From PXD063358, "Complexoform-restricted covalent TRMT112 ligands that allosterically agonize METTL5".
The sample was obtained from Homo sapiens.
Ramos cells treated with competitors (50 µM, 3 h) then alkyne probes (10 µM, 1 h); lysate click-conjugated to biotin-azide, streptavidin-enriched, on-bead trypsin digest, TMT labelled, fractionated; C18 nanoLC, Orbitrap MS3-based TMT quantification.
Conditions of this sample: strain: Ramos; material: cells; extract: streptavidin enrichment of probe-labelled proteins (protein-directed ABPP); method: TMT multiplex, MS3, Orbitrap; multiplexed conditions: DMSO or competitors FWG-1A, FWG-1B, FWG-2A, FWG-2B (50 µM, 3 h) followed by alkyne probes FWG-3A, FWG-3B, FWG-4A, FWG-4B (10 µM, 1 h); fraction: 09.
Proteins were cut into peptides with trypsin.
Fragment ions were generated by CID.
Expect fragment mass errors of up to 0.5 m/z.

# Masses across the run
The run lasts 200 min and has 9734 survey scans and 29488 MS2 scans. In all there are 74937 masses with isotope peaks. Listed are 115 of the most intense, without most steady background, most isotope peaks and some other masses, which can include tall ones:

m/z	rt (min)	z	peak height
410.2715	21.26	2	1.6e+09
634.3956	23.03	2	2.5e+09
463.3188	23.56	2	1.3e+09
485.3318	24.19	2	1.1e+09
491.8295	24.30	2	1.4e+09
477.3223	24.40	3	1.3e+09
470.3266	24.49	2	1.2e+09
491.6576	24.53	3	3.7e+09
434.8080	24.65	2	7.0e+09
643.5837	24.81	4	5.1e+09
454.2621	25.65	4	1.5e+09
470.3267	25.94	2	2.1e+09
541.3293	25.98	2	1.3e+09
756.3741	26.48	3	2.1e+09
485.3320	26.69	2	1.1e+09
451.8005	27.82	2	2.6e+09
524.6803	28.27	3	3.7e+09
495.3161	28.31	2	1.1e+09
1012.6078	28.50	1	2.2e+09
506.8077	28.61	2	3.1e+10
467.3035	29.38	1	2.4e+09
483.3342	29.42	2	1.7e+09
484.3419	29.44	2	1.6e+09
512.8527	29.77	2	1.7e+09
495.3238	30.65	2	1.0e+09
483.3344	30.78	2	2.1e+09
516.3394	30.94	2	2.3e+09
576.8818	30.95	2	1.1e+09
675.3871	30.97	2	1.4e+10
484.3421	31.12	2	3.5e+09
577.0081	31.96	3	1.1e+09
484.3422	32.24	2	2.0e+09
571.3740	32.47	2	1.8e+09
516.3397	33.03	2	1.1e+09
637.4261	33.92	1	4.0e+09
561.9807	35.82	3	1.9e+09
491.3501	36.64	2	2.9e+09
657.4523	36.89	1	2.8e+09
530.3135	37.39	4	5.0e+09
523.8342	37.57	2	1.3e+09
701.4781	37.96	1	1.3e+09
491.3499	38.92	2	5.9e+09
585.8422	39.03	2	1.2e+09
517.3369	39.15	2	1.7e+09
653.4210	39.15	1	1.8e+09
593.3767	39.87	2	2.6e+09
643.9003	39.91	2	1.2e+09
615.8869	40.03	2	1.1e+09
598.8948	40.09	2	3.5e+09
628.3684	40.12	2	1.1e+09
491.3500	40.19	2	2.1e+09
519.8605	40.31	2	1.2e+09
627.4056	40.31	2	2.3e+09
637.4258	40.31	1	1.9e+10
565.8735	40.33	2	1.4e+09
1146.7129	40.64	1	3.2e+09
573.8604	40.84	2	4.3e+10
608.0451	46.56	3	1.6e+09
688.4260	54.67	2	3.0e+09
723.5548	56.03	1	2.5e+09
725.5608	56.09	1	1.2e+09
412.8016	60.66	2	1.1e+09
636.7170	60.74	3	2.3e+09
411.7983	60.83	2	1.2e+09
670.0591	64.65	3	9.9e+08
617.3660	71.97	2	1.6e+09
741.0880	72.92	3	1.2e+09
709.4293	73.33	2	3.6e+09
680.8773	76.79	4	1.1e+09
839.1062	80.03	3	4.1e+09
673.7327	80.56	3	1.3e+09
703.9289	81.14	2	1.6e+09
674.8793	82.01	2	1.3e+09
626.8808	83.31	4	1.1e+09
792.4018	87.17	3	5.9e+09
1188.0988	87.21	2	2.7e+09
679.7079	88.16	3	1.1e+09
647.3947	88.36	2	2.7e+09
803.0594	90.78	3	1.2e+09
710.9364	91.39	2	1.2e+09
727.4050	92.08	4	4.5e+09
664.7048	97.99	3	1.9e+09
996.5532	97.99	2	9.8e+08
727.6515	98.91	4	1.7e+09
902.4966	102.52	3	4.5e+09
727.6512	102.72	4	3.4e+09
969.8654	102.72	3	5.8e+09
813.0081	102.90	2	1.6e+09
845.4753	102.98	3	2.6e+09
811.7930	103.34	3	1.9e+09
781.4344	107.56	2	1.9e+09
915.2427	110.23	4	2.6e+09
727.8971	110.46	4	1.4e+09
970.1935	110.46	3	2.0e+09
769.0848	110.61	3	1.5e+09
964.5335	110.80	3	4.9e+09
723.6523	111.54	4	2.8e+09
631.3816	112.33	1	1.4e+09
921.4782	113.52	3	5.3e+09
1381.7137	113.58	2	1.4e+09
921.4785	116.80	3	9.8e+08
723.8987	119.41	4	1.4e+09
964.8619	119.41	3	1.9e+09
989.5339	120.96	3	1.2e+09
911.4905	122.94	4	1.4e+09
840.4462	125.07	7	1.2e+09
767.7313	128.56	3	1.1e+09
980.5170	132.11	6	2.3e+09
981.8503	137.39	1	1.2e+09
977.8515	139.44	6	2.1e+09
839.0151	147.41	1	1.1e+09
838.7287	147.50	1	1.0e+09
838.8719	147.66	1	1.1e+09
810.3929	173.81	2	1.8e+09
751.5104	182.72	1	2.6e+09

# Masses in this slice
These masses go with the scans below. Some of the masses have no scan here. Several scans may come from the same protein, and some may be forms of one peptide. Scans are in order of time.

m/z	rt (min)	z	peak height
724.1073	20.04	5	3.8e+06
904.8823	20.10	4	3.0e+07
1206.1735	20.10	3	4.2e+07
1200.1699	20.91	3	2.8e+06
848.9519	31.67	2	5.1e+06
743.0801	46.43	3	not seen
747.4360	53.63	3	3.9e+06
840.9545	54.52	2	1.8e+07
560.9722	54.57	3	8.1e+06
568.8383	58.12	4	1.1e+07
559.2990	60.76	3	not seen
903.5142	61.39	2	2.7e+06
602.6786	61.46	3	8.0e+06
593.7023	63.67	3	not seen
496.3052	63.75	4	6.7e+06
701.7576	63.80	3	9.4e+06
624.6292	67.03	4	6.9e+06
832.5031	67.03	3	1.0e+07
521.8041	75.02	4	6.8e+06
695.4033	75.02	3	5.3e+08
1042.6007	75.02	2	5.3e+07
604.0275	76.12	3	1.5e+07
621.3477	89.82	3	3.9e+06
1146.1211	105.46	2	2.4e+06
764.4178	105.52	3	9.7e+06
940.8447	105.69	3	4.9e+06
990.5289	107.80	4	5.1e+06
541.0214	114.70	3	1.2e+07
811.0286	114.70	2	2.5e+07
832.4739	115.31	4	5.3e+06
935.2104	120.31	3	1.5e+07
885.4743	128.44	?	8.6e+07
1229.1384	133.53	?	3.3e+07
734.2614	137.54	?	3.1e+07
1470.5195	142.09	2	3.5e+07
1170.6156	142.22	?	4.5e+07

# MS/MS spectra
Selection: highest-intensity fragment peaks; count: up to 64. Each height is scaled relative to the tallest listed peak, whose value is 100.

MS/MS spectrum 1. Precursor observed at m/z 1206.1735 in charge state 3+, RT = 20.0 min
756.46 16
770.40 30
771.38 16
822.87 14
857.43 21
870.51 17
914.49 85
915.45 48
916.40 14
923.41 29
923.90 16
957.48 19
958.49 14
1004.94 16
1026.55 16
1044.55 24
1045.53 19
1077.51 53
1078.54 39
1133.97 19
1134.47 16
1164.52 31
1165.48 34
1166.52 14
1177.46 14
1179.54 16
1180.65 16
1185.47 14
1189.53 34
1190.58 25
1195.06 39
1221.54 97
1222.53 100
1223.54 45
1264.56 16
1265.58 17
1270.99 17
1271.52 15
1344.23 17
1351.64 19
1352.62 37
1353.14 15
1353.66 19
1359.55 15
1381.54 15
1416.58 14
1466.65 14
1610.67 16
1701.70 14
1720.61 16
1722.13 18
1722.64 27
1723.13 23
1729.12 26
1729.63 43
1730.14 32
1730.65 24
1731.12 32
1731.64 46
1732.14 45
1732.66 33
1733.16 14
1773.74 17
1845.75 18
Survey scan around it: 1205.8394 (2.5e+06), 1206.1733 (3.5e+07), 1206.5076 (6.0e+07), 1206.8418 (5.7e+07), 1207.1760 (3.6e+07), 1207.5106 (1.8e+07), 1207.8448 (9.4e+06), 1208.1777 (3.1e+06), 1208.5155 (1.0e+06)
Putative IDs: {"[TMTpro]-GSYGSGGSSYGSGGGSYGSGGGGGGHGSYGSGSSSGGYR": "90%"}
From: Keratin, type II cytoskeletal 1 (KRT1, P04264) (or a close relative), a common contaminant
Ions assigned: 756.46 b5, 770.40 y8, 771.38 y8 M+1, 857.43 y9, 870.51 b7, 914.49 y10, 915.45 y10 M+1, 957.48 b8, 958.49 b8 M+1, 1026.55 b9-H2O, 1044.55 b9, 1045.53 b9 M+1, 1077.51 y11, 1078.54 y11 M+1, 1164.52 y12, 1177.46 y28++, 1189.53 b26-H2O++ or b10-H2O, 1221.54 y13, 1264.56 b11, 1351.64 b12

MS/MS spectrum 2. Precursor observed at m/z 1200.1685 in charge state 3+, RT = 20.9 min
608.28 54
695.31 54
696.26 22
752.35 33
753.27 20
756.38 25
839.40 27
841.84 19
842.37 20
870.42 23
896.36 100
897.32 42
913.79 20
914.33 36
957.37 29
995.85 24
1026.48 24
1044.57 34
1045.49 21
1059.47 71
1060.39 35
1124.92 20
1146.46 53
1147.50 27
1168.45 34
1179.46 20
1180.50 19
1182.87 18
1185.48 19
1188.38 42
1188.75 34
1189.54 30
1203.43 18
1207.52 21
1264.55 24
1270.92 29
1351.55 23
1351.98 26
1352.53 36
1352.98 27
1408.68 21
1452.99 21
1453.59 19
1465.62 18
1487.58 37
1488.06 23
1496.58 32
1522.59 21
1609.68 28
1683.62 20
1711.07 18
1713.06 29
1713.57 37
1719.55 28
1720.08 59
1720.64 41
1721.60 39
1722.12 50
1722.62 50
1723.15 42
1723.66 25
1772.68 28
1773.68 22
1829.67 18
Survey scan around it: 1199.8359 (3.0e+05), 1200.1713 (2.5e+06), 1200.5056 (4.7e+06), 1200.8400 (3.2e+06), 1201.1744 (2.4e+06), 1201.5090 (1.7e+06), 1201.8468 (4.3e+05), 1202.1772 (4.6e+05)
Putative IDs: {"[TMTpro]-GSYGSGGSSYGSGGGSYGSGGGGGGHGSYGSGSS[Dehydrated]SGGYR": "30%", "[TMTpro]-GSYGSGGSSYGSGGGSYGSGGGGGGHGSYGSGSSS[Dehydrated]GGYR": "30%", "[TMTpro]-GSYGSGGSSYGSGGGSYGSGGGGGGHGSYGSGS[Dehydrated]SSGGYR": "15%", "[TMTpro]-GSYGSGGSSYGSGGGSYGSGGGGGGHGSYGS[Dehydrated]GSSSGGYR": "10%"}
Localization is not certain.
From: Keratin, type II cytoskeletal 1 (KRT1, P04264) (or a close relative), a common contaminant
Ions assigned (first sequence): 608.28 y6, 695.31 y7, 696.26 y7 M+1, 752.35 y8, 753.27 y8 M+1, 756.38 b5, 839.40 y9, 841.84 y20++, 870.42 b7, 896.36 y10, 897.32 y10 M+1, 914.33 y22++, 957.37 b8, 995.85 y23++, 1026.48 b9-H2O, 1044.57 b22++ or b9, 1059.47 y11, 1060.39 y11 M+1, 1124.92 y27++, 1146.46 y12, 1147.50 y12 M+1, 1168.45 y28++, 1185.48 y13-H2O, 1203.43 y13, 1207.52 b10, 1264.55 b11, 1270.92 b28++, 1351.55 b12, 1352.53 b29++, 1408.68 b13, 1452.99 b32++, 1465.62 b14 or y35++, 1496.58 b33++, 1522.59 b15, 1609.68 b16, 1713.06 b38++, 1772.68 b17, 1773.68 b17 M+1, 1829.67 b18

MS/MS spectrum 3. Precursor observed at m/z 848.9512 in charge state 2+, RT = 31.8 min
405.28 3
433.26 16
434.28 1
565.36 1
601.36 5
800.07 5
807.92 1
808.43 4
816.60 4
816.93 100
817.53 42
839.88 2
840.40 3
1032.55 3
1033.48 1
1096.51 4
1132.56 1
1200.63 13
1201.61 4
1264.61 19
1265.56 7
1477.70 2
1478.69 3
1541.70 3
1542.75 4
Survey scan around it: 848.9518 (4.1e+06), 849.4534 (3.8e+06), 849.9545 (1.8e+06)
Putative IDs: {"[TMTpro]-QPAPM[Oxidation]STVLYNR": "90%"}
From: NudC domain-containing protein 1 (NUDCD1, Q96RS6)
Ions assigned: 405.28 a1, 433.26 b1, 565.36 y4, 601.36 b3, 817.53 a5, 1033.48 b7, 1096.51 y9, 1132.56 b8, 1264.61 y11, 1265.56 y11 M+1

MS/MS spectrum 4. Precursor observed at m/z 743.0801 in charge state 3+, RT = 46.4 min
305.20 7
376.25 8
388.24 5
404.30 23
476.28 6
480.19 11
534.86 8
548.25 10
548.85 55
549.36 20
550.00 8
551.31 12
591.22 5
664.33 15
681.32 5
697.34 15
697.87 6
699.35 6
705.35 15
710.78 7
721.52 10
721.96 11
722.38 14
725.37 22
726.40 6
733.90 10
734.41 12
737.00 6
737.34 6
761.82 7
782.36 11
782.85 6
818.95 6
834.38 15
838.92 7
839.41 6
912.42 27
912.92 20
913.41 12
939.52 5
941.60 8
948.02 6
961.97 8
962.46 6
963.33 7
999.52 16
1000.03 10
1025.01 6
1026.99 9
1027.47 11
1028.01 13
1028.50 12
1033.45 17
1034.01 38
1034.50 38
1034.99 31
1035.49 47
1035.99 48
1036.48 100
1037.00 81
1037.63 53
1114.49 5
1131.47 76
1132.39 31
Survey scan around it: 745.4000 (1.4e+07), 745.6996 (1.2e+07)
Putative IDs: {"[TMTpro]-VFLK[TMTpro]PAEENSGNASR": "99%"}
From: Ligand-dependent nuclear receptor-interacting factor 1 (LRIF1, Q5T3J3)
Ions assigned: 376.25 a1, 404.30 b1, 548.85 b4++, 551.31 b2, 591.22 y6, 664.33 b3, 697.34 b7++, 705.35 y7, 782.36 y12++, 818.95 b9++, 834.38 y8, 838.92 y13++, 912.42 y14++, 948.02 b12++, 963.33 y9, 1027.47 b14++, 1034.50 y10, 1114.49 y11-NH3, 1131.47 y11, 1132.39 y11 M+1

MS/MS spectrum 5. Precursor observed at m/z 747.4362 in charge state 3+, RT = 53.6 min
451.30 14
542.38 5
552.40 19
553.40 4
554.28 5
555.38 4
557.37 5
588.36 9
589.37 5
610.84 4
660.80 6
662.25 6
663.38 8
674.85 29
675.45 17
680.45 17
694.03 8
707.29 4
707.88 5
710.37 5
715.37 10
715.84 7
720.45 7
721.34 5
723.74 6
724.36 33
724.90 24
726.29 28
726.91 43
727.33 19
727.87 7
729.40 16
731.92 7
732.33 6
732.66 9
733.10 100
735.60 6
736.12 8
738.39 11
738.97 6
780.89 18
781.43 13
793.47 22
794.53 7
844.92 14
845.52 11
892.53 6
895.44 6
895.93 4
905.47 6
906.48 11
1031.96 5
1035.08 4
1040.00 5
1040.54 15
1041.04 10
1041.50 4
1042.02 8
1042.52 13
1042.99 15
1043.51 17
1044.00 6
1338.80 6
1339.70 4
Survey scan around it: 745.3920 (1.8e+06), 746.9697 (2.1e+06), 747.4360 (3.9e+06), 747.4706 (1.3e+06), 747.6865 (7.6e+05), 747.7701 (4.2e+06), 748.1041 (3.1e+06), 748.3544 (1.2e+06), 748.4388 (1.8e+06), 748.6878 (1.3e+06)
Putative IDs: {"[TMTpro]-RFLEQQNQVLQTK[TMTpro]": "99%"}
From: Keratin, type II cytoskeletal 1 (KRT1, P04264) (or a close relative), a common contaminant
Ions assigned: 451.30 y1, 552.40 y2, 553.40 y2 M+1, 610.84 b7++, 663.38 y3-NH3, 674.85 b8++, 680.45 y3, 715.37 b9-H2O++, 724.36 b9++, 780.89 b10++, 793.47 y4, 794.53 y4 M+1, 844.92 b11++, 892.53 y5, 895.44 b12++

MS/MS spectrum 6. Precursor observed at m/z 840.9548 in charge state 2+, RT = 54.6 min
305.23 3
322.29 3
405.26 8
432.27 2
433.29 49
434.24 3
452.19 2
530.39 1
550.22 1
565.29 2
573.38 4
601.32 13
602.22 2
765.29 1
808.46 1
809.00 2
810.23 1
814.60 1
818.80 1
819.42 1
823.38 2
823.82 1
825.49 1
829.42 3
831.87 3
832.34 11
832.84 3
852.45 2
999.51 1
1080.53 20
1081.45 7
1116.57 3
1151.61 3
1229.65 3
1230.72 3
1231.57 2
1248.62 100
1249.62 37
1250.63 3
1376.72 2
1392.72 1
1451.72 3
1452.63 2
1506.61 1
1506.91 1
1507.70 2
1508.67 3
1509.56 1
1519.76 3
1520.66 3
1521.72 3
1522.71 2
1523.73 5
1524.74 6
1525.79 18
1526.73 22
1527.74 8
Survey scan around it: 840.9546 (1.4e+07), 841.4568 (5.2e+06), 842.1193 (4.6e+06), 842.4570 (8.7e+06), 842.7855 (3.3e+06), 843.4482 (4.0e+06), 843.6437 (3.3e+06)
Against scan 3, the neutral mass is about 15.99 Da lighter. Shared peaks include scan 3's b1, b3 and y4. Shifted by that mass: scan 3's b8 to 1116.57, y9 to 1080.53, y11 to 1248.62.
Putative IDs: {"[TMTpro]-QPAPMSTVLYNR": "99%"}
From: NudC domain-containing protein 1 (NUDCD1, Q96RS6)
Ions assigned: 405.26 a1, 433.29 b1, 452.19 y3, 565.29 y4, 573.38 a3, 601.32 b3, 602.22 b3 M+1, 829.42 b5, 831.87 precursor-H2O++, 999.51 b7-H2O, 1080.53 y9, 1081.45 y9 M+1, 1116.57 b8, 1151.61 y10, 1229.65 b9, 1248.62 y11, 1249.62 y11 M+1, 1392.72 b10

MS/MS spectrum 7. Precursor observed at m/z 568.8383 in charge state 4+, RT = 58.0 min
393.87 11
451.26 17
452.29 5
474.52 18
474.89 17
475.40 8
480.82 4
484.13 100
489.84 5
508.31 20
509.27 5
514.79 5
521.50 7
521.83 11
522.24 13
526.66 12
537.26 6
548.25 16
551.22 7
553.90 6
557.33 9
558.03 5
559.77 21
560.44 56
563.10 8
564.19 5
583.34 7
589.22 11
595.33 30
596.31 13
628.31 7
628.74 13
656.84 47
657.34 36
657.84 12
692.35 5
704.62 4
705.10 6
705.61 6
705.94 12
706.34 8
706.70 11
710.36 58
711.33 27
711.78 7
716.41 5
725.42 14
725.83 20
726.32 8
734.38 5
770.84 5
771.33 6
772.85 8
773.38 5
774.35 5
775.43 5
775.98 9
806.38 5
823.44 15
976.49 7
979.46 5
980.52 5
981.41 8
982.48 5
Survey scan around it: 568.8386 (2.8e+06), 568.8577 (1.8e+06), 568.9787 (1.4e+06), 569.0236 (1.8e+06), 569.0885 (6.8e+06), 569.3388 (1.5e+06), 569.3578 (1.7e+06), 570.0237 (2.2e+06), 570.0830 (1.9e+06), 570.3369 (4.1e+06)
Putative IDs: {"[TMTpro]-RVNVNVGVLGHIDSGK[TMTpro]": "99%"}
From: Selenocysteine-specific elongation factor (EEFSEC, P57772)
Ions assigned: 451.26 y1, 452.29 y1 M+1, 484.13 b11+++, 508.31 y2, 522.24 b7++, 560.44 b2, 595.33 y3, 596.31 y3 M+1, 628.31 b9++, 656.84 b10++, 692.35 y4-H2O, 710.36 y4, 711.33 y4 M+1, 725.42 b11++, 806.38 y5-NH3, 823.44 y5

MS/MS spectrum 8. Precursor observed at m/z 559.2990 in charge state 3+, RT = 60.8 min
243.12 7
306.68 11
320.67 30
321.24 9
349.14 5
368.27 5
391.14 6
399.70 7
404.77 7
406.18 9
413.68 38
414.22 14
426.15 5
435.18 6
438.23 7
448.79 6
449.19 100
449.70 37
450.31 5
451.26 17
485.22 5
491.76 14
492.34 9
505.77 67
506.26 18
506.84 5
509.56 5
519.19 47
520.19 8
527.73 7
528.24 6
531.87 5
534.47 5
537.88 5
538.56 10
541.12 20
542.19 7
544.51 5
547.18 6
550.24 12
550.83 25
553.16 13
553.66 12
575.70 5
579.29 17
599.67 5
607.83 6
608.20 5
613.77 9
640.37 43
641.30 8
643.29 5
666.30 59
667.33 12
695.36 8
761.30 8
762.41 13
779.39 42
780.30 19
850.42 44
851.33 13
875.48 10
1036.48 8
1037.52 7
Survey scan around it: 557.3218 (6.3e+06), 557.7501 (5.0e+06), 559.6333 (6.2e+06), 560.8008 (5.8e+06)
Putative IDs: {"[TMTpro]-TPHWALFGASER": "99%"}
From: S-adenosyl-L-methionine-dependent tRNA 4-demethylwyosine synthase TYW1 (TYW1, Q9NV66)
Ions assigned: 320.67 b3++, 391.14 y3, 406.18 b1, 413.68 b4++, 449.19 b5++, 485.22 b2-H2O, 505.77 b6++, 519.19 y5, 520.19 y5 M+1, 553.66 precursor-H2O+++, 579.29 b7++, 607.83 b8++, 640.37 b3, 641.30 b3 M+1, 643.29 b9++, 666.30 y6, 667.33 y6 M+1, 762.41 y7-NH3, 779.39 y7, 780.30 y7 M+1, 850.42 y8, 851.33 y8 M+1, 1036.48 y9, 1037.52 y9 M+1

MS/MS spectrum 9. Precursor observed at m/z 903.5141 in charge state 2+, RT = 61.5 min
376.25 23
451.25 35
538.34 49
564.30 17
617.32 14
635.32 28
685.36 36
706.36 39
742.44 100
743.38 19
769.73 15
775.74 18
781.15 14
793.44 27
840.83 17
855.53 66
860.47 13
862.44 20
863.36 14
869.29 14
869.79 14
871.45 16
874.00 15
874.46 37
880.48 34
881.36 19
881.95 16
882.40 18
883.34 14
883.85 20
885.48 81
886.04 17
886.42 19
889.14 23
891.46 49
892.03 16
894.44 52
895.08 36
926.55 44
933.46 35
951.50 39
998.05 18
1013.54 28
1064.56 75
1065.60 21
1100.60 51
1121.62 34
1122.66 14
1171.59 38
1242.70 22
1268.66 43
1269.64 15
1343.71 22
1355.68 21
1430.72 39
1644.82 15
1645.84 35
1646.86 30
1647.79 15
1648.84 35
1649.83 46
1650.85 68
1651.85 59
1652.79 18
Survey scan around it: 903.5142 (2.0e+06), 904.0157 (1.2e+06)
Putative IDs: {"[TMTpro]-ASTAASSALGFSK[TMTpro]": "99%"}
From: Histone-lysine N-methyltransferase NSD2 (NSD2, O96028)
Ions assigned: 376.25 b1, 451.25 y1, 538.34 y2, 564.30 b3, 617.32 b4-H2O, 635.32 b4, 685.36 y3, 706.36 b5, 742.44 y4, 743.38 y4 M+1, 793.44 b6, 855.53 y5, 862.44 b7-H2O, 863.36 b7-H2O M+1, 880.48 b7, 881.36 b7 M+1, 894.44 precursor-H2O++, 926.55 y6, 933.46 b8-H2O, 951.50 b8, 1013.54 y7, 1064.56 b9, 1065.60 b9 M+1, 1100.60 y8, 1121.62 b10, 1122.66 b10 M+1, 1171.59 y9, 1242.70 y10, 1268.66 b11, 1269.64 b11 M+1, 1343.71 y11, 1355.68 b12, 1430.72 y12

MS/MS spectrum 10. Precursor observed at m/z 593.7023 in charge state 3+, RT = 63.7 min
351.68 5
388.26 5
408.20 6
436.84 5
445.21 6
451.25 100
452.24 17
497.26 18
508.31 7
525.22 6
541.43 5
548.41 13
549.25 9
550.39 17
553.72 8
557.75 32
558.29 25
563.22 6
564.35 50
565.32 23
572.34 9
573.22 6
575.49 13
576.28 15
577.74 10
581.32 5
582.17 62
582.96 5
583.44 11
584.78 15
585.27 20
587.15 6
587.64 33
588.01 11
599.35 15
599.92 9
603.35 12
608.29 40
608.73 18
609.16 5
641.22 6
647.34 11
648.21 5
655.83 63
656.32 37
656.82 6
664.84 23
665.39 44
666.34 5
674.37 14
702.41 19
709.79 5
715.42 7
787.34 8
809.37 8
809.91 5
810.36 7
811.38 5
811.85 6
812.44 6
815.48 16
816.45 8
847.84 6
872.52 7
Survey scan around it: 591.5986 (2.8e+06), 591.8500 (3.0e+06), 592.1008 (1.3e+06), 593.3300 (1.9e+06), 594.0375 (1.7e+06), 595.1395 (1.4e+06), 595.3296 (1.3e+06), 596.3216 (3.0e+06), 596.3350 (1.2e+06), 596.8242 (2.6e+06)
Putative IDs: {"[TMTpro]-AVQVIGNQTLK[TMTpro]": "99%"}
From: Terminal uridylyltransferase 4 (TUT4, Q5TAX3)
Ions assigned: 408.20 b5++, 436.84 b6++, 451.25 y1, 452.24 y1 M+1, 557.75 b8++, 564.35 y2, 565.32 y2 M+1, 585.27 b3-H2O, 587.64 precursor-H2O+++, 599.35 b9-H2O++, 603.35 b3, 608.29 b9++, 655.83 b10-H2O++, 664.84 b10++, 665.39 y3, 666.34 y3 M+1, 674.37 a4, 702.41 b4 or y10++, 815.48 b5, 816.45 b5 M+1, 872.52 b6

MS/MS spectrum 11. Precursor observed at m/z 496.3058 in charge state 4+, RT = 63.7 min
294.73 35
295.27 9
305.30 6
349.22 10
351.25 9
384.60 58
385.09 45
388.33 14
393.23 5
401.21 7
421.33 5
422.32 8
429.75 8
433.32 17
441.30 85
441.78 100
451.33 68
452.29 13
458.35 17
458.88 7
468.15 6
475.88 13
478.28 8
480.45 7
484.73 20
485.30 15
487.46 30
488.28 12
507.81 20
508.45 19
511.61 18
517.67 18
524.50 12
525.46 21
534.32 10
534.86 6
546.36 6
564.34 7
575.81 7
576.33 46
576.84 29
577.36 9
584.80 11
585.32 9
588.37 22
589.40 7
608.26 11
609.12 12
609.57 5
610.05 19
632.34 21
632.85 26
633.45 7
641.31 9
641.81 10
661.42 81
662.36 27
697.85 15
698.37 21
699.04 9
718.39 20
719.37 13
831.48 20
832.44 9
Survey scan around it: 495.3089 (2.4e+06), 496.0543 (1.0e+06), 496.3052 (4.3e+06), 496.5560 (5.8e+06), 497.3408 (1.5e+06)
Putative IDs: {"[TMTpro]-QLDGIHVTILHK[TMTpro]": "99%"}
From: Pro-interleukin-16 (IL16, Q14005)
Ions assigned: 294.73 y2++, 384.60 y7+++, 433.32 b1, 441.30 y9+++, 451.33 y1, 452.29 y1 M+1, 475.88 b6-H2O++, 484.73 b6++, 507.81 y6++, 525.46 b7-H2O++, 534.32 b7++, 546.36 b2, 576.33 y7++, 584.80 b8++, 588.37 y2, 589.40 y2 M+1, 641.31 b9++, 661.42 b3 or y9++, 698.37 b10++, 718.39 b4, 831.48 b5, 832.44 b5 M+1

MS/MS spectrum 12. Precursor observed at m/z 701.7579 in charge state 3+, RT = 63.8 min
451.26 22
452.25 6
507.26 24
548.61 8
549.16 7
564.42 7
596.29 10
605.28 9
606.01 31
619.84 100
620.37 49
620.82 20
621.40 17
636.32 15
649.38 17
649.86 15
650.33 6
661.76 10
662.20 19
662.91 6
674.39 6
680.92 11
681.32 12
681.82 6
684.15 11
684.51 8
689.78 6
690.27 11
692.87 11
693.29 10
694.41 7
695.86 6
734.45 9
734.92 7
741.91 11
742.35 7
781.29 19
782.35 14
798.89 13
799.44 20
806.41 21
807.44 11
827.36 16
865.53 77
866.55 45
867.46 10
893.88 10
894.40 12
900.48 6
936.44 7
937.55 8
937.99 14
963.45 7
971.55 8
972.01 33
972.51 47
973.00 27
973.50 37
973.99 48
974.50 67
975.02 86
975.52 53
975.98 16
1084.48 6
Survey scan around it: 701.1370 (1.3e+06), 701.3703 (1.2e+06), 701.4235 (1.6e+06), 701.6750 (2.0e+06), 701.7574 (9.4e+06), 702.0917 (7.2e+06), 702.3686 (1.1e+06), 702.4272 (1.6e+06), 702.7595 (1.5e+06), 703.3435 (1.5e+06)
Putative IDs: {"[TMTpro]-SDEAVK[TMTpro]PFGLK[TMTpro]": "85%"}
From: Fatty acid synthase (FASN, P49327)
Ions assigned: 451.26 y1, 452.25 y1 M+1, 507.26 b2, 564.42 y2, 619.84 b6++, 621.40 y3, 636.32 b3, 649.38 y6++, 695.86 precursor-H2O+++, 734.45 y8++, 741.91 b8++, 798.89 y9++, 806.41 b5, 807.44 b5 M+1, 865.53 y5, 866.55 y5 M+1

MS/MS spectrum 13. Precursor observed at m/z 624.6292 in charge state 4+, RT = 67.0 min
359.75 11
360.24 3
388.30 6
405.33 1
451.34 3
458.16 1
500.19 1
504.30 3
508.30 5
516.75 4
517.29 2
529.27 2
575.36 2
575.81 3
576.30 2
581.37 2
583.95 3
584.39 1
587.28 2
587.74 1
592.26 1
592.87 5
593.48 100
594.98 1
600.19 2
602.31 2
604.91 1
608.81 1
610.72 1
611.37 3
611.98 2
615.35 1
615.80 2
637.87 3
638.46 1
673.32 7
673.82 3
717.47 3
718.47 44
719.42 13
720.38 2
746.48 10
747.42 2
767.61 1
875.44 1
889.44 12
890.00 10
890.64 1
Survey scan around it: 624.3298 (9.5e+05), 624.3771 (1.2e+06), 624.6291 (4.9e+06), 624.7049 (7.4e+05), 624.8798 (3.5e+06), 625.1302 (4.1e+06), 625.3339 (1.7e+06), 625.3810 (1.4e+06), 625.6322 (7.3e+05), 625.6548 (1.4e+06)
Putative IDs: {"[TMTpro]-LSLQPSSGEAAK[TMTpro]PLGK[TMTpro]": "90%"}
From: Pro-interleukin-16 (IL16, Q14005)
Ions assigned: 359.75 y4++, 451.34 y1, 508.30 y2, 593.48 b9-H2O++, 611.37 y6++, 673.32 b11++, 718.47 y4, 719.42 y4 M+1, 746.48 b4, 747.42 b4 M+1, 889.44 b12++

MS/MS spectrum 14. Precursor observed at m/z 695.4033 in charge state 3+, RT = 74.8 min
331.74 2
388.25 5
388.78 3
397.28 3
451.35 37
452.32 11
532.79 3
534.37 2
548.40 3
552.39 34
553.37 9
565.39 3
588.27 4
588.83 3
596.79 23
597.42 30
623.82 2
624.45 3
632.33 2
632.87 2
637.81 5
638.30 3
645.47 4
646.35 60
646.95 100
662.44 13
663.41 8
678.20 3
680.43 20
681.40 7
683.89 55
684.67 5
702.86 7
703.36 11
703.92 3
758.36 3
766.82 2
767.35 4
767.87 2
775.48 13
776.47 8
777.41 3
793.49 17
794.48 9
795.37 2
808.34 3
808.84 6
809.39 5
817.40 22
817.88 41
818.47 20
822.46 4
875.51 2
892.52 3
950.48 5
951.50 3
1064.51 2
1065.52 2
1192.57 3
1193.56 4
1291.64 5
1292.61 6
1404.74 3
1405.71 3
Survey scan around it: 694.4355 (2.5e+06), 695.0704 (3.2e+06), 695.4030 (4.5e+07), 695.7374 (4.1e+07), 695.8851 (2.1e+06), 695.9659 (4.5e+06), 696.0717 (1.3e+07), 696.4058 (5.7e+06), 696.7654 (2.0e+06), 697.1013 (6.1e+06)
Compared with scan 5, the neutral mass is about 156.10 Da lighter. The peaks in common include scan 5's y1, y2, y3, y4 and y5. Shifted by that mass, divided by the ion's charge: that scan's b7++ to 532.79 (b6++ here), b8++ to 596.79 (b7++ here), b9++ to 646.35 (b8++ here), b12++ to 817.88 (b11++ here).
Putative IDs: {"[TMTpro]-FLEQQNQVLQTK[TMTpro]": "99%"}
From: Keratin, type II cytoskeletal 1 (KRT1, P04264) (or a close relative), a common contaminant
Ions assigned: 397.28 y4++, 451.35 y1, 532.79 b6++, 534.37 y2-H2O, 552.39 y2, 553.37 y2 M+1, 565.39 b2, 596.79 b7++, 646.35 b8++, 662.44 y3-H2O, 680.43 y3, 681.40 y3 M+1, 703.36 b9++, 775.48 y4-H2O, 793.49 y4, 794.48 y4 M+1, 817.88 b11++, 822.46 b4, 892.52 y5, 950.48 b5, 951.50 b5 M+1, 1064.51 b6, 1192.57 b7, 1291.64 b8, 1404.74 b9, 1405.71 b9 M+1

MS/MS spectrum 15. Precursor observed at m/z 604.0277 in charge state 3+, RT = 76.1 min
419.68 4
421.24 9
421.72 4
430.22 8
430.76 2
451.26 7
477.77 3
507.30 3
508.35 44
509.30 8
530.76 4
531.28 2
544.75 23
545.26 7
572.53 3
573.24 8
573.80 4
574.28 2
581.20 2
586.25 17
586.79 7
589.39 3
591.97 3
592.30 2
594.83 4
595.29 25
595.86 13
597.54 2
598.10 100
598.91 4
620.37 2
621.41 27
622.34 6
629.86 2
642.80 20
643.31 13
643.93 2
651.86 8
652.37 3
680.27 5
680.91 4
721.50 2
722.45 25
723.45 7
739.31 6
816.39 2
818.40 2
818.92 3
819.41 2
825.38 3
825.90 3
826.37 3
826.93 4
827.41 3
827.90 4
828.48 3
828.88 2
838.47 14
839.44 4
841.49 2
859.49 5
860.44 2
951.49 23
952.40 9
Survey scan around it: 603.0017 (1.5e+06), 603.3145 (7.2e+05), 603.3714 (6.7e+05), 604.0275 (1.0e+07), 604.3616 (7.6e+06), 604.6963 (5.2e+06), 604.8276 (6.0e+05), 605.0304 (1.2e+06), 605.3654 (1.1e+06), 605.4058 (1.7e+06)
Putative IDs: {"[TMTpro]-EASFVLHTIGK[TMTpro]": "99%"}
From: Ribosomal protein S6 kinase alpha-1 (RPS6KA1, Q15418)
Ions assigned: 421.24 y5-H2O++, 451.26 y1, 508.35 y2, 509.30 y2 M+1, 544.75 b7++, 586.25 b8-H2O++, 592.30 b3, 595.29 b8++, 598.10 precursor-H2O+++, 621.41 y3, 622.34 y3 M+1, 642.80 b9-H2O++, 651.86 b9++, 722.45 y4, 723.45 y4 M+1, 739.31 b4, 838.47 b5, 839.44 b5 M+1, 859.49 y5, 860.44 y5 M+1, 951.49 b6, 952.40 b6 M+1

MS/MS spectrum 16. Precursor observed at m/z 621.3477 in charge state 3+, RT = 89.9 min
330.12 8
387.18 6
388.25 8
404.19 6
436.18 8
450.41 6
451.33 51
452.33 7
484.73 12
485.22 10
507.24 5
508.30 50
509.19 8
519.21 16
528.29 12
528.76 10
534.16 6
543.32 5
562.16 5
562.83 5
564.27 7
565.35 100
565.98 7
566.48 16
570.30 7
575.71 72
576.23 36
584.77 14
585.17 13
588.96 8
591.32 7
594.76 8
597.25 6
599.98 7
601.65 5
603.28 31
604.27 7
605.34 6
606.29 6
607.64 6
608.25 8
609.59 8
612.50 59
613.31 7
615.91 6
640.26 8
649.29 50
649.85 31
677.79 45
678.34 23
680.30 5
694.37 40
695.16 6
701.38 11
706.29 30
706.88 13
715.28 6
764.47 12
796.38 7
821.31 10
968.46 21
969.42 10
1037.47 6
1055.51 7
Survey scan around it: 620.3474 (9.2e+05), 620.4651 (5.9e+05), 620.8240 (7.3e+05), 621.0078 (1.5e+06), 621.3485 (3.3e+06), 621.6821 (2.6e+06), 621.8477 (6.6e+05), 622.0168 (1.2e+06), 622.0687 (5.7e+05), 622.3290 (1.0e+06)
Putative IDs: {"[TMTpro]-MSAGLGFSLEGGK[TMTpro]": "99%"}
From: Pro-interleukin-16 (IL16, Q14005)
Ions assigned: 404.19 y5++, 436.18 b1, 451.33 y1, 452.33 y1 M+1, 484.73 b7++, 508.30 y2, 509.19 y2 M+1, 519.21 b8-H2O++, 528.29 b8++, 565.35 y3, 575.71 b9-H2O++, 584.77 b9++, 640.26 b10-H2O++, 649.29 b10++, 677.79 b11++, 694.37 y4, 706.29 b12++, 764.47 b5, 821.31 b6, 968.46 b7, 969.42 b7 M+1, 1037.47 b8-H2O, 1055.51 b8

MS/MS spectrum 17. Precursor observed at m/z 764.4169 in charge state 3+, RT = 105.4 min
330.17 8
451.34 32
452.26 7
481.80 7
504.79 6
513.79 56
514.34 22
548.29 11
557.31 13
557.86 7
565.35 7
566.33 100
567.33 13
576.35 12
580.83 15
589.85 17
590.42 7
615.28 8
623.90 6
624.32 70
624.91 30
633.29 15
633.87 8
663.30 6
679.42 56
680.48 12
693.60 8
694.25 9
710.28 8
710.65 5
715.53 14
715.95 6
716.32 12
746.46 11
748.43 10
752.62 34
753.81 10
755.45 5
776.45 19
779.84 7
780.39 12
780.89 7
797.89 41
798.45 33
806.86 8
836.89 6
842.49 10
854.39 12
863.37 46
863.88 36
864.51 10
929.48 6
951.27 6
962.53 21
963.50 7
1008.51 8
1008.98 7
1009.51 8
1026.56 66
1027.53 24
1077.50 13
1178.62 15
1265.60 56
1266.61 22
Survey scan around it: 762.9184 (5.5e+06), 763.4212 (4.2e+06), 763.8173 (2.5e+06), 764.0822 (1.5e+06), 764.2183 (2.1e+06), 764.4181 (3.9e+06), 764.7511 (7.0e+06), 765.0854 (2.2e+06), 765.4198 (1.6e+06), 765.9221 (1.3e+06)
Putative IDs: {"[TMTpro]-TGLSLWDTSPSYIDK[TMTpro]": "99%"}
From: Serine/threonine-protein kinase Chk1 (CHEK1, O14757)
Ions assigned: 451.34 y1, 452.26 y1 M+1, 481.80 b6++, 513.79 y6++, 557.31 y7++, 566.33 y2, 567.33 y2 M+1, 576.35 b3, 580.83 b8-H2O++, 589.85 b8++, 624.32 b9-H2O++, 633.29 b9++, 663.30 b4, 679.42 y3, 680.48 y3 M+1, 748.43 a5, 776.45 b5, 797.89 b12-H2O++, 806.86 b12++, 842.49 y4, 854.39 b13-H2O++, 863.37 b13++, 929.48 y5, 962.53 b6, 963.50 b6 M+1, 1008.51 y6-H2O, 1026.56 y6, 1027.53 y6 M+1, 1077.50 b7, 1178.62 b8, 1265.60 b9, 1266.61 b9 M+1

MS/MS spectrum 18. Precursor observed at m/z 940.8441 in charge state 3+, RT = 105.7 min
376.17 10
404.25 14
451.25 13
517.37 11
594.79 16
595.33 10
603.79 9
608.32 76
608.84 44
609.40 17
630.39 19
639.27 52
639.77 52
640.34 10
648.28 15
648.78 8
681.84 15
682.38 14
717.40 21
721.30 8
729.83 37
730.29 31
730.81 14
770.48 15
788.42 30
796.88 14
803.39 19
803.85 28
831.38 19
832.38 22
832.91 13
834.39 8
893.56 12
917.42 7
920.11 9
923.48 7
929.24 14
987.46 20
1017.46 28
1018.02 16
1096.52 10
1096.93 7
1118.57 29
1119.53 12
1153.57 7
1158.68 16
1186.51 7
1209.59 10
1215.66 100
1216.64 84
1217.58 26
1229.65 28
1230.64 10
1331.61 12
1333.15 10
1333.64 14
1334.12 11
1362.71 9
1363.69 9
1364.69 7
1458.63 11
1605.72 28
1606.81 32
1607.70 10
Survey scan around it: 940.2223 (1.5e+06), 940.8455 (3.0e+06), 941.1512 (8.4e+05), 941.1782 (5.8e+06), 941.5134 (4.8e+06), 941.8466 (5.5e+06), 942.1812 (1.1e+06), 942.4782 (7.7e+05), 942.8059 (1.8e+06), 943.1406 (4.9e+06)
Putative IDs: {"[TMTpro]-SLDITTSTTAYFPPGATLNNK[TMTpro]": "90%"}
From: DnaJ homolog subfamily C member 10 (DNAJC10, Q8IXB1)
Ions assigned: 451.25 y1, 608.32 y9++, 639.27 b10-H2O++, 648.28 b10++, 681.84 y10++, 729.83 b11++, 803.85 b12++, 834.39 b5, 893.56 y5, 917.42 b6-H2O, 920.11 b15-H2O++, 929.24 b15++, 1118.57 y8, 1119.53 y8 M+1, 1158.68 y19++, 1215.66 y9, 1216.64 y9 M+1, 1362.71 y10, 1363.69 y10 M+1, 1458.63 b11, 1605.72 b12, 1606.81 b12 M+1

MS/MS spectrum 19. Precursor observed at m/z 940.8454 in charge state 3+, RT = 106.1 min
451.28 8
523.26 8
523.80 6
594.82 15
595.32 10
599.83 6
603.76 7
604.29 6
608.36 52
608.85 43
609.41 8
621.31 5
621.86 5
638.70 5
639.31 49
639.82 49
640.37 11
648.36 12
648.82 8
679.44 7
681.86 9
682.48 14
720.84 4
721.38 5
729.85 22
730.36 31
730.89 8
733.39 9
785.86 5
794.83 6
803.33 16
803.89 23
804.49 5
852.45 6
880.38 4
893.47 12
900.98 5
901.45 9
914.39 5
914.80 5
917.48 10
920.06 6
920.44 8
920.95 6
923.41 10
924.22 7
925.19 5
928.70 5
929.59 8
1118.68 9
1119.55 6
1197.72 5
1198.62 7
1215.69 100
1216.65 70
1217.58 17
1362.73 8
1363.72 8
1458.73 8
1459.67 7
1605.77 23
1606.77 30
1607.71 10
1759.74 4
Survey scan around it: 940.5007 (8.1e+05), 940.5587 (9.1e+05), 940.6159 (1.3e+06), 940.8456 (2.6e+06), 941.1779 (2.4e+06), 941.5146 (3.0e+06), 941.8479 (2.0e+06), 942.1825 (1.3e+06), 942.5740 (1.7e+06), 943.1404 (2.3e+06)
Same precursor as scan 18 and at about the same time. Recurring here: scan 18's b12++, y1, y5, y8, y9, y9++, y10 and y10++.
Putative IDs: {"[TMTpro]-SLDITTSTTAYFPPGATLNNK[TMTpro]": "90%"}
From: DnaJ homolog subfamily C member 10 (DNAJC10, Q8IXB1)
Ions assigned: 451.28 y1, 608.36 y9++, 639.31 b10-H2O++, 648.36 b10++, 679.44 y3, 681.86 y10++, 720.84 b11-H2O++, 730.36 b11++, 733.39 b4, 803.89 b12++, 852.45 b13++, 893.47 y5, 917.48 b6-H2O, 920.06 b15-H2O++, 1118.68 y8, 1197.72 y9-H2O, 1198.62 y9-NH3, 1215.69 y9, 1216.65 y9 M+1, 1362.73 y10, 1363.72 y10 M+1, 1458.73 b11, 1459.67 b11 M+1, 1605.77 b12

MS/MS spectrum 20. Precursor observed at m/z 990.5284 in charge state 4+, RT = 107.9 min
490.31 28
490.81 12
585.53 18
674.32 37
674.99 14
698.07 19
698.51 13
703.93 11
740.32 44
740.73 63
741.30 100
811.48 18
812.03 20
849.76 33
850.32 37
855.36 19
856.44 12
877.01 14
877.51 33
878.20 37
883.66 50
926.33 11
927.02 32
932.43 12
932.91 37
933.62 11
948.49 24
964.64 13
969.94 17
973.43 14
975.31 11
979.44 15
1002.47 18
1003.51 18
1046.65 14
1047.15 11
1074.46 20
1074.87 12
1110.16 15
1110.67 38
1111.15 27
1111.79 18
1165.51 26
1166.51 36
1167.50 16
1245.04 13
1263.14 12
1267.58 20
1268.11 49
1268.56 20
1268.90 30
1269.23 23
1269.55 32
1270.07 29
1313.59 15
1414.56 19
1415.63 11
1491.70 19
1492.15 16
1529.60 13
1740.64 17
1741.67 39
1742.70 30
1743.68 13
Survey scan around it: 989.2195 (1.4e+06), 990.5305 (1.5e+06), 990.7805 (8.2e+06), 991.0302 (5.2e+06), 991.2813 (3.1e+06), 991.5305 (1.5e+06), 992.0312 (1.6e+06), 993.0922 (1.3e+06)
Putative IDs: {"[TMTpro]-EIK[TMTpro]PPFK[TMTpro]PAVAQPDDTFYFDTEFTSR": "90%"}
From: Ribosomal protein S6 kinase alpha-1 (RPS6KA1, Q15418)
Ions assigned: 490.31 b3++, 740.32 y6, 811.48 b14+++, 849.76 b15+++, 855.36 y7, 856.44 y7 M+1, 877.01 b7++, 932.43 b17+++, 979.44 b3, 1002.47 y8, 1046.65 y18-H2O++ or b11++, 1110.67 b12++, 1165.51 y9, 1740.64 y14

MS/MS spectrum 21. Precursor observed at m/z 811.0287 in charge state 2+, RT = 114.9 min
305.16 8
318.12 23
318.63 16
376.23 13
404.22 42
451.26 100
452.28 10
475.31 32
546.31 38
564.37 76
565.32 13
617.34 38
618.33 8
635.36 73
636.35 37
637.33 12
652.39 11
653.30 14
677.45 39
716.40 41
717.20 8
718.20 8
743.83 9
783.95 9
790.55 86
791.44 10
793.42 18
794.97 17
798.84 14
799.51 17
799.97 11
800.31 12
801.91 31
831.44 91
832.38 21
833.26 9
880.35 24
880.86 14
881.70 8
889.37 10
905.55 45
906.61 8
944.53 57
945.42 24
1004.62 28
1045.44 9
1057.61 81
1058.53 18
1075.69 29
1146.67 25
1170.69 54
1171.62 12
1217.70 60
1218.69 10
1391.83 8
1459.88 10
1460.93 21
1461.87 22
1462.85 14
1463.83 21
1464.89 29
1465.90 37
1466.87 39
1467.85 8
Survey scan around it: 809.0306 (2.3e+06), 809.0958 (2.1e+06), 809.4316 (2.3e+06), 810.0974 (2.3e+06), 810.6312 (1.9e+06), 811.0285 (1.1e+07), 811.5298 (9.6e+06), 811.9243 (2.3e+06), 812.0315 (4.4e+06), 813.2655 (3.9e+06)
Putative IDs: {"[TMTpro]-VAAAVDLIIK[TMTpro]": "99%"}
From: Fatty acid synthase (FASN, P49327)
Ions assigned: 376.23 a1, 404.22 b1, 451.26 y1, 452.28 y1 M+1, 475.31 b2, 546.31 b3, 564.37 y2, 565.32 y2 M+1, 617.34 b4, 618.33 b4 M+1, 677.45 y3, 716.40 b5, 790.55 y4, 791.44 y4 M+1, 801.91 precursor-H2O++, 831.44 b6, 832.38 b6 M+1, 905.55 y5, 906.61 y5 M+1, 944.53 b7, 945.42 b7 M+1, 1004.62 y6, 1057.61 b8, 1058.53 b8 M+1, 1075.69 y7, 1146.67 y8, 1170.69 b9, 1171.62 b9 M+1, 1217.70 y9, 1218.69 y9 M+1

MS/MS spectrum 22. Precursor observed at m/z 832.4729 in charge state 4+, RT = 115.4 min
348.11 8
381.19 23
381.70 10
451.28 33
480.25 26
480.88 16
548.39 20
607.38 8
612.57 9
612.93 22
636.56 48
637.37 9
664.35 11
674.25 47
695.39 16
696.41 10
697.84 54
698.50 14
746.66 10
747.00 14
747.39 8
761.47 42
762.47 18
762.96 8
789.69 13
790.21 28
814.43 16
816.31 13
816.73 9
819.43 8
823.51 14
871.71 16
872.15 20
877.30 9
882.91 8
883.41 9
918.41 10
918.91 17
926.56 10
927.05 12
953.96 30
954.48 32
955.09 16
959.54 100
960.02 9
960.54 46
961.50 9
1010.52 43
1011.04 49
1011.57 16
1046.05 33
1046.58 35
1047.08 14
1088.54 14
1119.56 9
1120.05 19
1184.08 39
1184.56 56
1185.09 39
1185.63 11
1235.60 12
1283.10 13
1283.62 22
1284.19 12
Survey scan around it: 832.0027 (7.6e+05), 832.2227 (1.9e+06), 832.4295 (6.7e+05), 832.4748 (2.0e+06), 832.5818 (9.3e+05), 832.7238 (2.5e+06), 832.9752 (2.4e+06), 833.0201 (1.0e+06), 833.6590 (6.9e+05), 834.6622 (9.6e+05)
Putative IDs: {"[TMTpro]-GLQVRPAPLSAELQAALAM[Oxidation]EPTPGGVK[TMTpro] via the M+1 peak": "65%", "[TMTpro]-GLQVRPAPLSAELQ[Deamidated]AALAM[Oxidation]EPTPGGVK[TMTpro]": "20%", "[TMTpro]-GLQ[Deamidated]VRPAPLSAELQAALAM[Oxidation]EPTPGGVK[TMTpro]": "15%"}
A deamidated peptide is hard to tell from a heavier isotope of the unmodified one.
From: Diphosphomevalonate decarboxylase (MVD, P53602)
Ions assigned (first sequence): 381.19 y5++, 451.28 y1, 480.25 y7++, 607.38 y3, 664.35 y4, 697.84 b11++, 761.47 y5, 762.47 y5 M+1, 819.43 b13++, 883.41 b14++, 918.91 b15++, 954.48 b16++, 959.54 y7, 1011.04 b17++, 1046.58 b18++, 1088.54 y8, 1120.05 b19++, 1184.56 b20++, 1235.60 y9, 1283.62 b22++

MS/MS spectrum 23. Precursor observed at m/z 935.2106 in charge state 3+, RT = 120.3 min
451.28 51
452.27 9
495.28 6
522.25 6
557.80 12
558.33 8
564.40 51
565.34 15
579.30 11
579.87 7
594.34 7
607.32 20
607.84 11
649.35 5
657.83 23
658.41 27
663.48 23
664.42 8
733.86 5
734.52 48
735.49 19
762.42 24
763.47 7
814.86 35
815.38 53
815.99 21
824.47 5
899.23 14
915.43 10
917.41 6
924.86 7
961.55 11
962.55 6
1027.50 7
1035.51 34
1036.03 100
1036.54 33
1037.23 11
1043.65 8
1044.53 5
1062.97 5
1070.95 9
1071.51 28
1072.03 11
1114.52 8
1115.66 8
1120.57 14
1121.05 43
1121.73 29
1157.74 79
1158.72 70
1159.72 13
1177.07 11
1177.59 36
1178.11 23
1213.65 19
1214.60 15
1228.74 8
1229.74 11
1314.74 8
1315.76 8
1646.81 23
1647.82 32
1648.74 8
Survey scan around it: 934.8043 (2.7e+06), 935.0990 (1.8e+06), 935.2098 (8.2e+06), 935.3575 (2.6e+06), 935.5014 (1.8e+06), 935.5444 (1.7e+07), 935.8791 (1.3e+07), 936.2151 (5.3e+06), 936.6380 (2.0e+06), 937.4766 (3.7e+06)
Putative IDs: {"[Acetyl]-ASEK[TMTpro]PLAAVTC[Carbamidomethyl]TAPVNIAVIK[TMTpro]": "99%"}
From: Diphosphomevalonate decarboxylase (MVD, P53602)
Ions assigned: 451.28 y1, 452.27 y1 M+1, 522.25 b7++, 557.80 b8++, 564.40 y2, 565.34 y2 M+1, 579.30 y8++, 607.32 b9++, 657.83 b10++, 663.48 y3, 664.42 y3 M+1, 734.52 y4, 735.49 y4 M+1, 762.42 b4, 763.47 b4 M+1, 814.86 b13-H2O++, 961.55 y6, 962.55 y6 M+1, 1036.03 b17++, 1071.51 b18++, 1114.52 b8, 1121.05 b19++, 1157.74 y8, 1158.72 y8 M+1, 1177.59 b20++, 1213.65 b9, 1214.60 b9 M+1, 1228.74 y9, 1314.74 b10, 1315.76 b10 M+1, 1646.81 b13

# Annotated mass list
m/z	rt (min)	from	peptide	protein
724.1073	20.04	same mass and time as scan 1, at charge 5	[TMTpro]-GSYGSGGSSYGSGGGSYGSGGGGGGHGSYGSGSSSGGYR	KRT1 (or a close relative), a contaminant
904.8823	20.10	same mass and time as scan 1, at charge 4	[TMTpro]-GSYGSGGSSYGSGGGSYGSGGGGGGHGSYGSGSSSGGYR	KRT1 (or a close relative), a contaminant
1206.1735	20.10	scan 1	[TMTpro]-GSYGSGGSSYGSGGGSYGSGGGGGGHGSYGSGSSSGGYR	KRT1 (or a close relative), a contaminant
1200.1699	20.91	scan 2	[TMTpro]-GSYGSGGSSYGSGGGSYGSGGGGGGHGSYGSGSS[Dehydrated]SGGYR (site uncertain)	KRT1 (or a close relative), a contaminant
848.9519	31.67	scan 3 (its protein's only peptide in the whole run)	[TMTpro]-QPAPM[Oxidation]STVLYNR	NUDCD1 (rests on one peptide)
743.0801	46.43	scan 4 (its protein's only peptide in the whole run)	[TMTpro]-VFLK[TMTpro]PAEENSGNASR	LRIF1 (rests on one peptide)
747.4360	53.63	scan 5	[TMTpro]-RFLEQQNQVLQTK[TMTpro]	KRT1 (or a close relative), a contaminant
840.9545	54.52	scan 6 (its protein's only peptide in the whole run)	[TMTpro]-QPAPMSTVLYNR	NUDCD1 (rests on one peptide)
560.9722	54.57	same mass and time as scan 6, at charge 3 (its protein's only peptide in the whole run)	[TMTpro]-QPAPMSTVLYNR	NUDCD1 (rests on one peptide)
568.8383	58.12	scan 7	[TMTpro]-RVNVNVGVLGHIDSGK[TMTpro]	EEFSEC
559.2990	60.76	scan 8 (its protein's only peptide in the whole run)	[TMTpro]-TPHWALFGASER	TYW1 (rests on one peptide)
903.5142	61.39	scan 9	[TMTpro]-ASTAASSALGFSK[TMTpro]	NSD2
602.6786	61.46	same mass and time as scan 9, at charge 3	[TMTpro]-ASTAASSALGFSK[TMTpro]	NSD2
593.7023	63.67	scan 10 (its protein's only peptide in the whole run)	[TMTpro]-AVQVIGNQTLK[TMTpro]	TUT4 (rests on one peptide)
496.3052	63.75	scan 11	[TMTpro]-QLDGIHVTILHK[TMTpro]	IL16
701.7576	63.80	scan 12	[TMTpro]-SDEAVK[TMTpro]PFGLK[TMTpro]	FASN
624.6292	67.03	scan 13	[TMTpro]-LSLQPSSGEAAK[TMTpro]PLGK[TMTpro]	IL16
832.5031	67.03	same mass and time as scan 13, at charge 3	[TMTpro]-LSLQPSSGEAAK[TMTpro]PLGK[TMTpro]	IL16
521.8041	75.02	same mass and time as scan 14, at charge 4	[TMTpro]-FLEQQNQVLQTK[TMTpro]	KRT1 (or a close relative), a contaminant
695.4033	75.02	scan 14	[TMTpro]-FLEQQNQVLQTK[TMTpro]	KRT1 (or a close relative), a contaminant
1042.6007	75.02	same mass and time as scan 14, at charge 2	[TMTpro]-FLEQQNQVLQTK[TMTpro]	KRT1 (or a close relative), a contaminant
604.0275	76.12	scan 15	[TMTpro]-EASFVLHTIGK[TMTpro]	RPS6KA1
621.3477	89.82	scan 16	[TMTpro]-MSAGLGFSLEGGK[TMTpro]	IL16
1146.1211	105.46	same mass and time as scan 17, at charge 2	[TMTpro]-TGLSLWDTSPSYIDK[TMTpro]	CHEK1
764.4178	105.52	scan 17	[TMTpro]-TGLSLWDTSPSYIDK[TMTpro]	CHEK1
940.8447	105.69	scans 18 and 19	[TMTpro]-SLDITTSTTAYFPPGATLNNK[TMTpro]	DNAJC10
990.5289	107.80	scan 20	[TMTpro]-EIK[TMTpro]PPFK[TMTpro]PAVAQPDDTFYFDTEFTSR	RPS6KA1
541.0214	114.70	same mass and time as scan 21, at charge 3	[TMTpro]-VAAAVDLIIK[TMTpro]	FASN
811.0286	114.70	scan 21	[TMTpro]-VAAAVDLIIK[TMTpro]	FASN
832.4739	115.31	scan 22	[TMTpro]-GLQVRPAPLSAELQAALAM[Oxidation]EPTPGGVK[TMTpro] via the M+1 peak (uncertain)	MVD
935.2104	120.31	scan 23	[Acetyl]-ASEK[TMTpro]PLAAVTC[Carbamidomethyl]TAPVNIAVIK[TMTpro]	MVD
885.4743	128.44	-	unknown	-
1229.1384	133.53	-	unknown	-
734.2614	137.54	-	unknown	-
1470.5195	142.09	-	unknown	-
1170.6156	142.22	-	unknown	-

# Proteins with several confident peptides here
- Scans 1, 2, 5 and 14: 3 peptides of Keratin, type II cytoskeletal 1 (KRT1, P04264), a common contaminant. These scans cover residues 199-211 and 550-588 of its 644 residues. 2 of the peptides could also come from a close relative.
- Scans 11, 13 and 16: 3 peptides of Pro-interleukin-16 (IL16, Q14005). These scans cover residues 862-877, 1107-1118 and 1240-1252 of its 1332 residues.
- Scans 12 and 21: 2 peptides of Fatty acid synthase (FASN, P49327). These scans cover residues 523-533 and 2397-2406 of its 2511 residues.
- Scans 15 and 20: 2 peptides of Ribosomal protein S6 kinase alpha-1 (RPS6KA1, Q15418). These scans cover residues 333-358 and 511-521 of its 735 residues.
- Scans 22 and 23: 2 peptides of Diphosphomevalonate decarboxylase (MVD, P53602). These scans cover residues 2-22 and 342-368 of its 400 residues.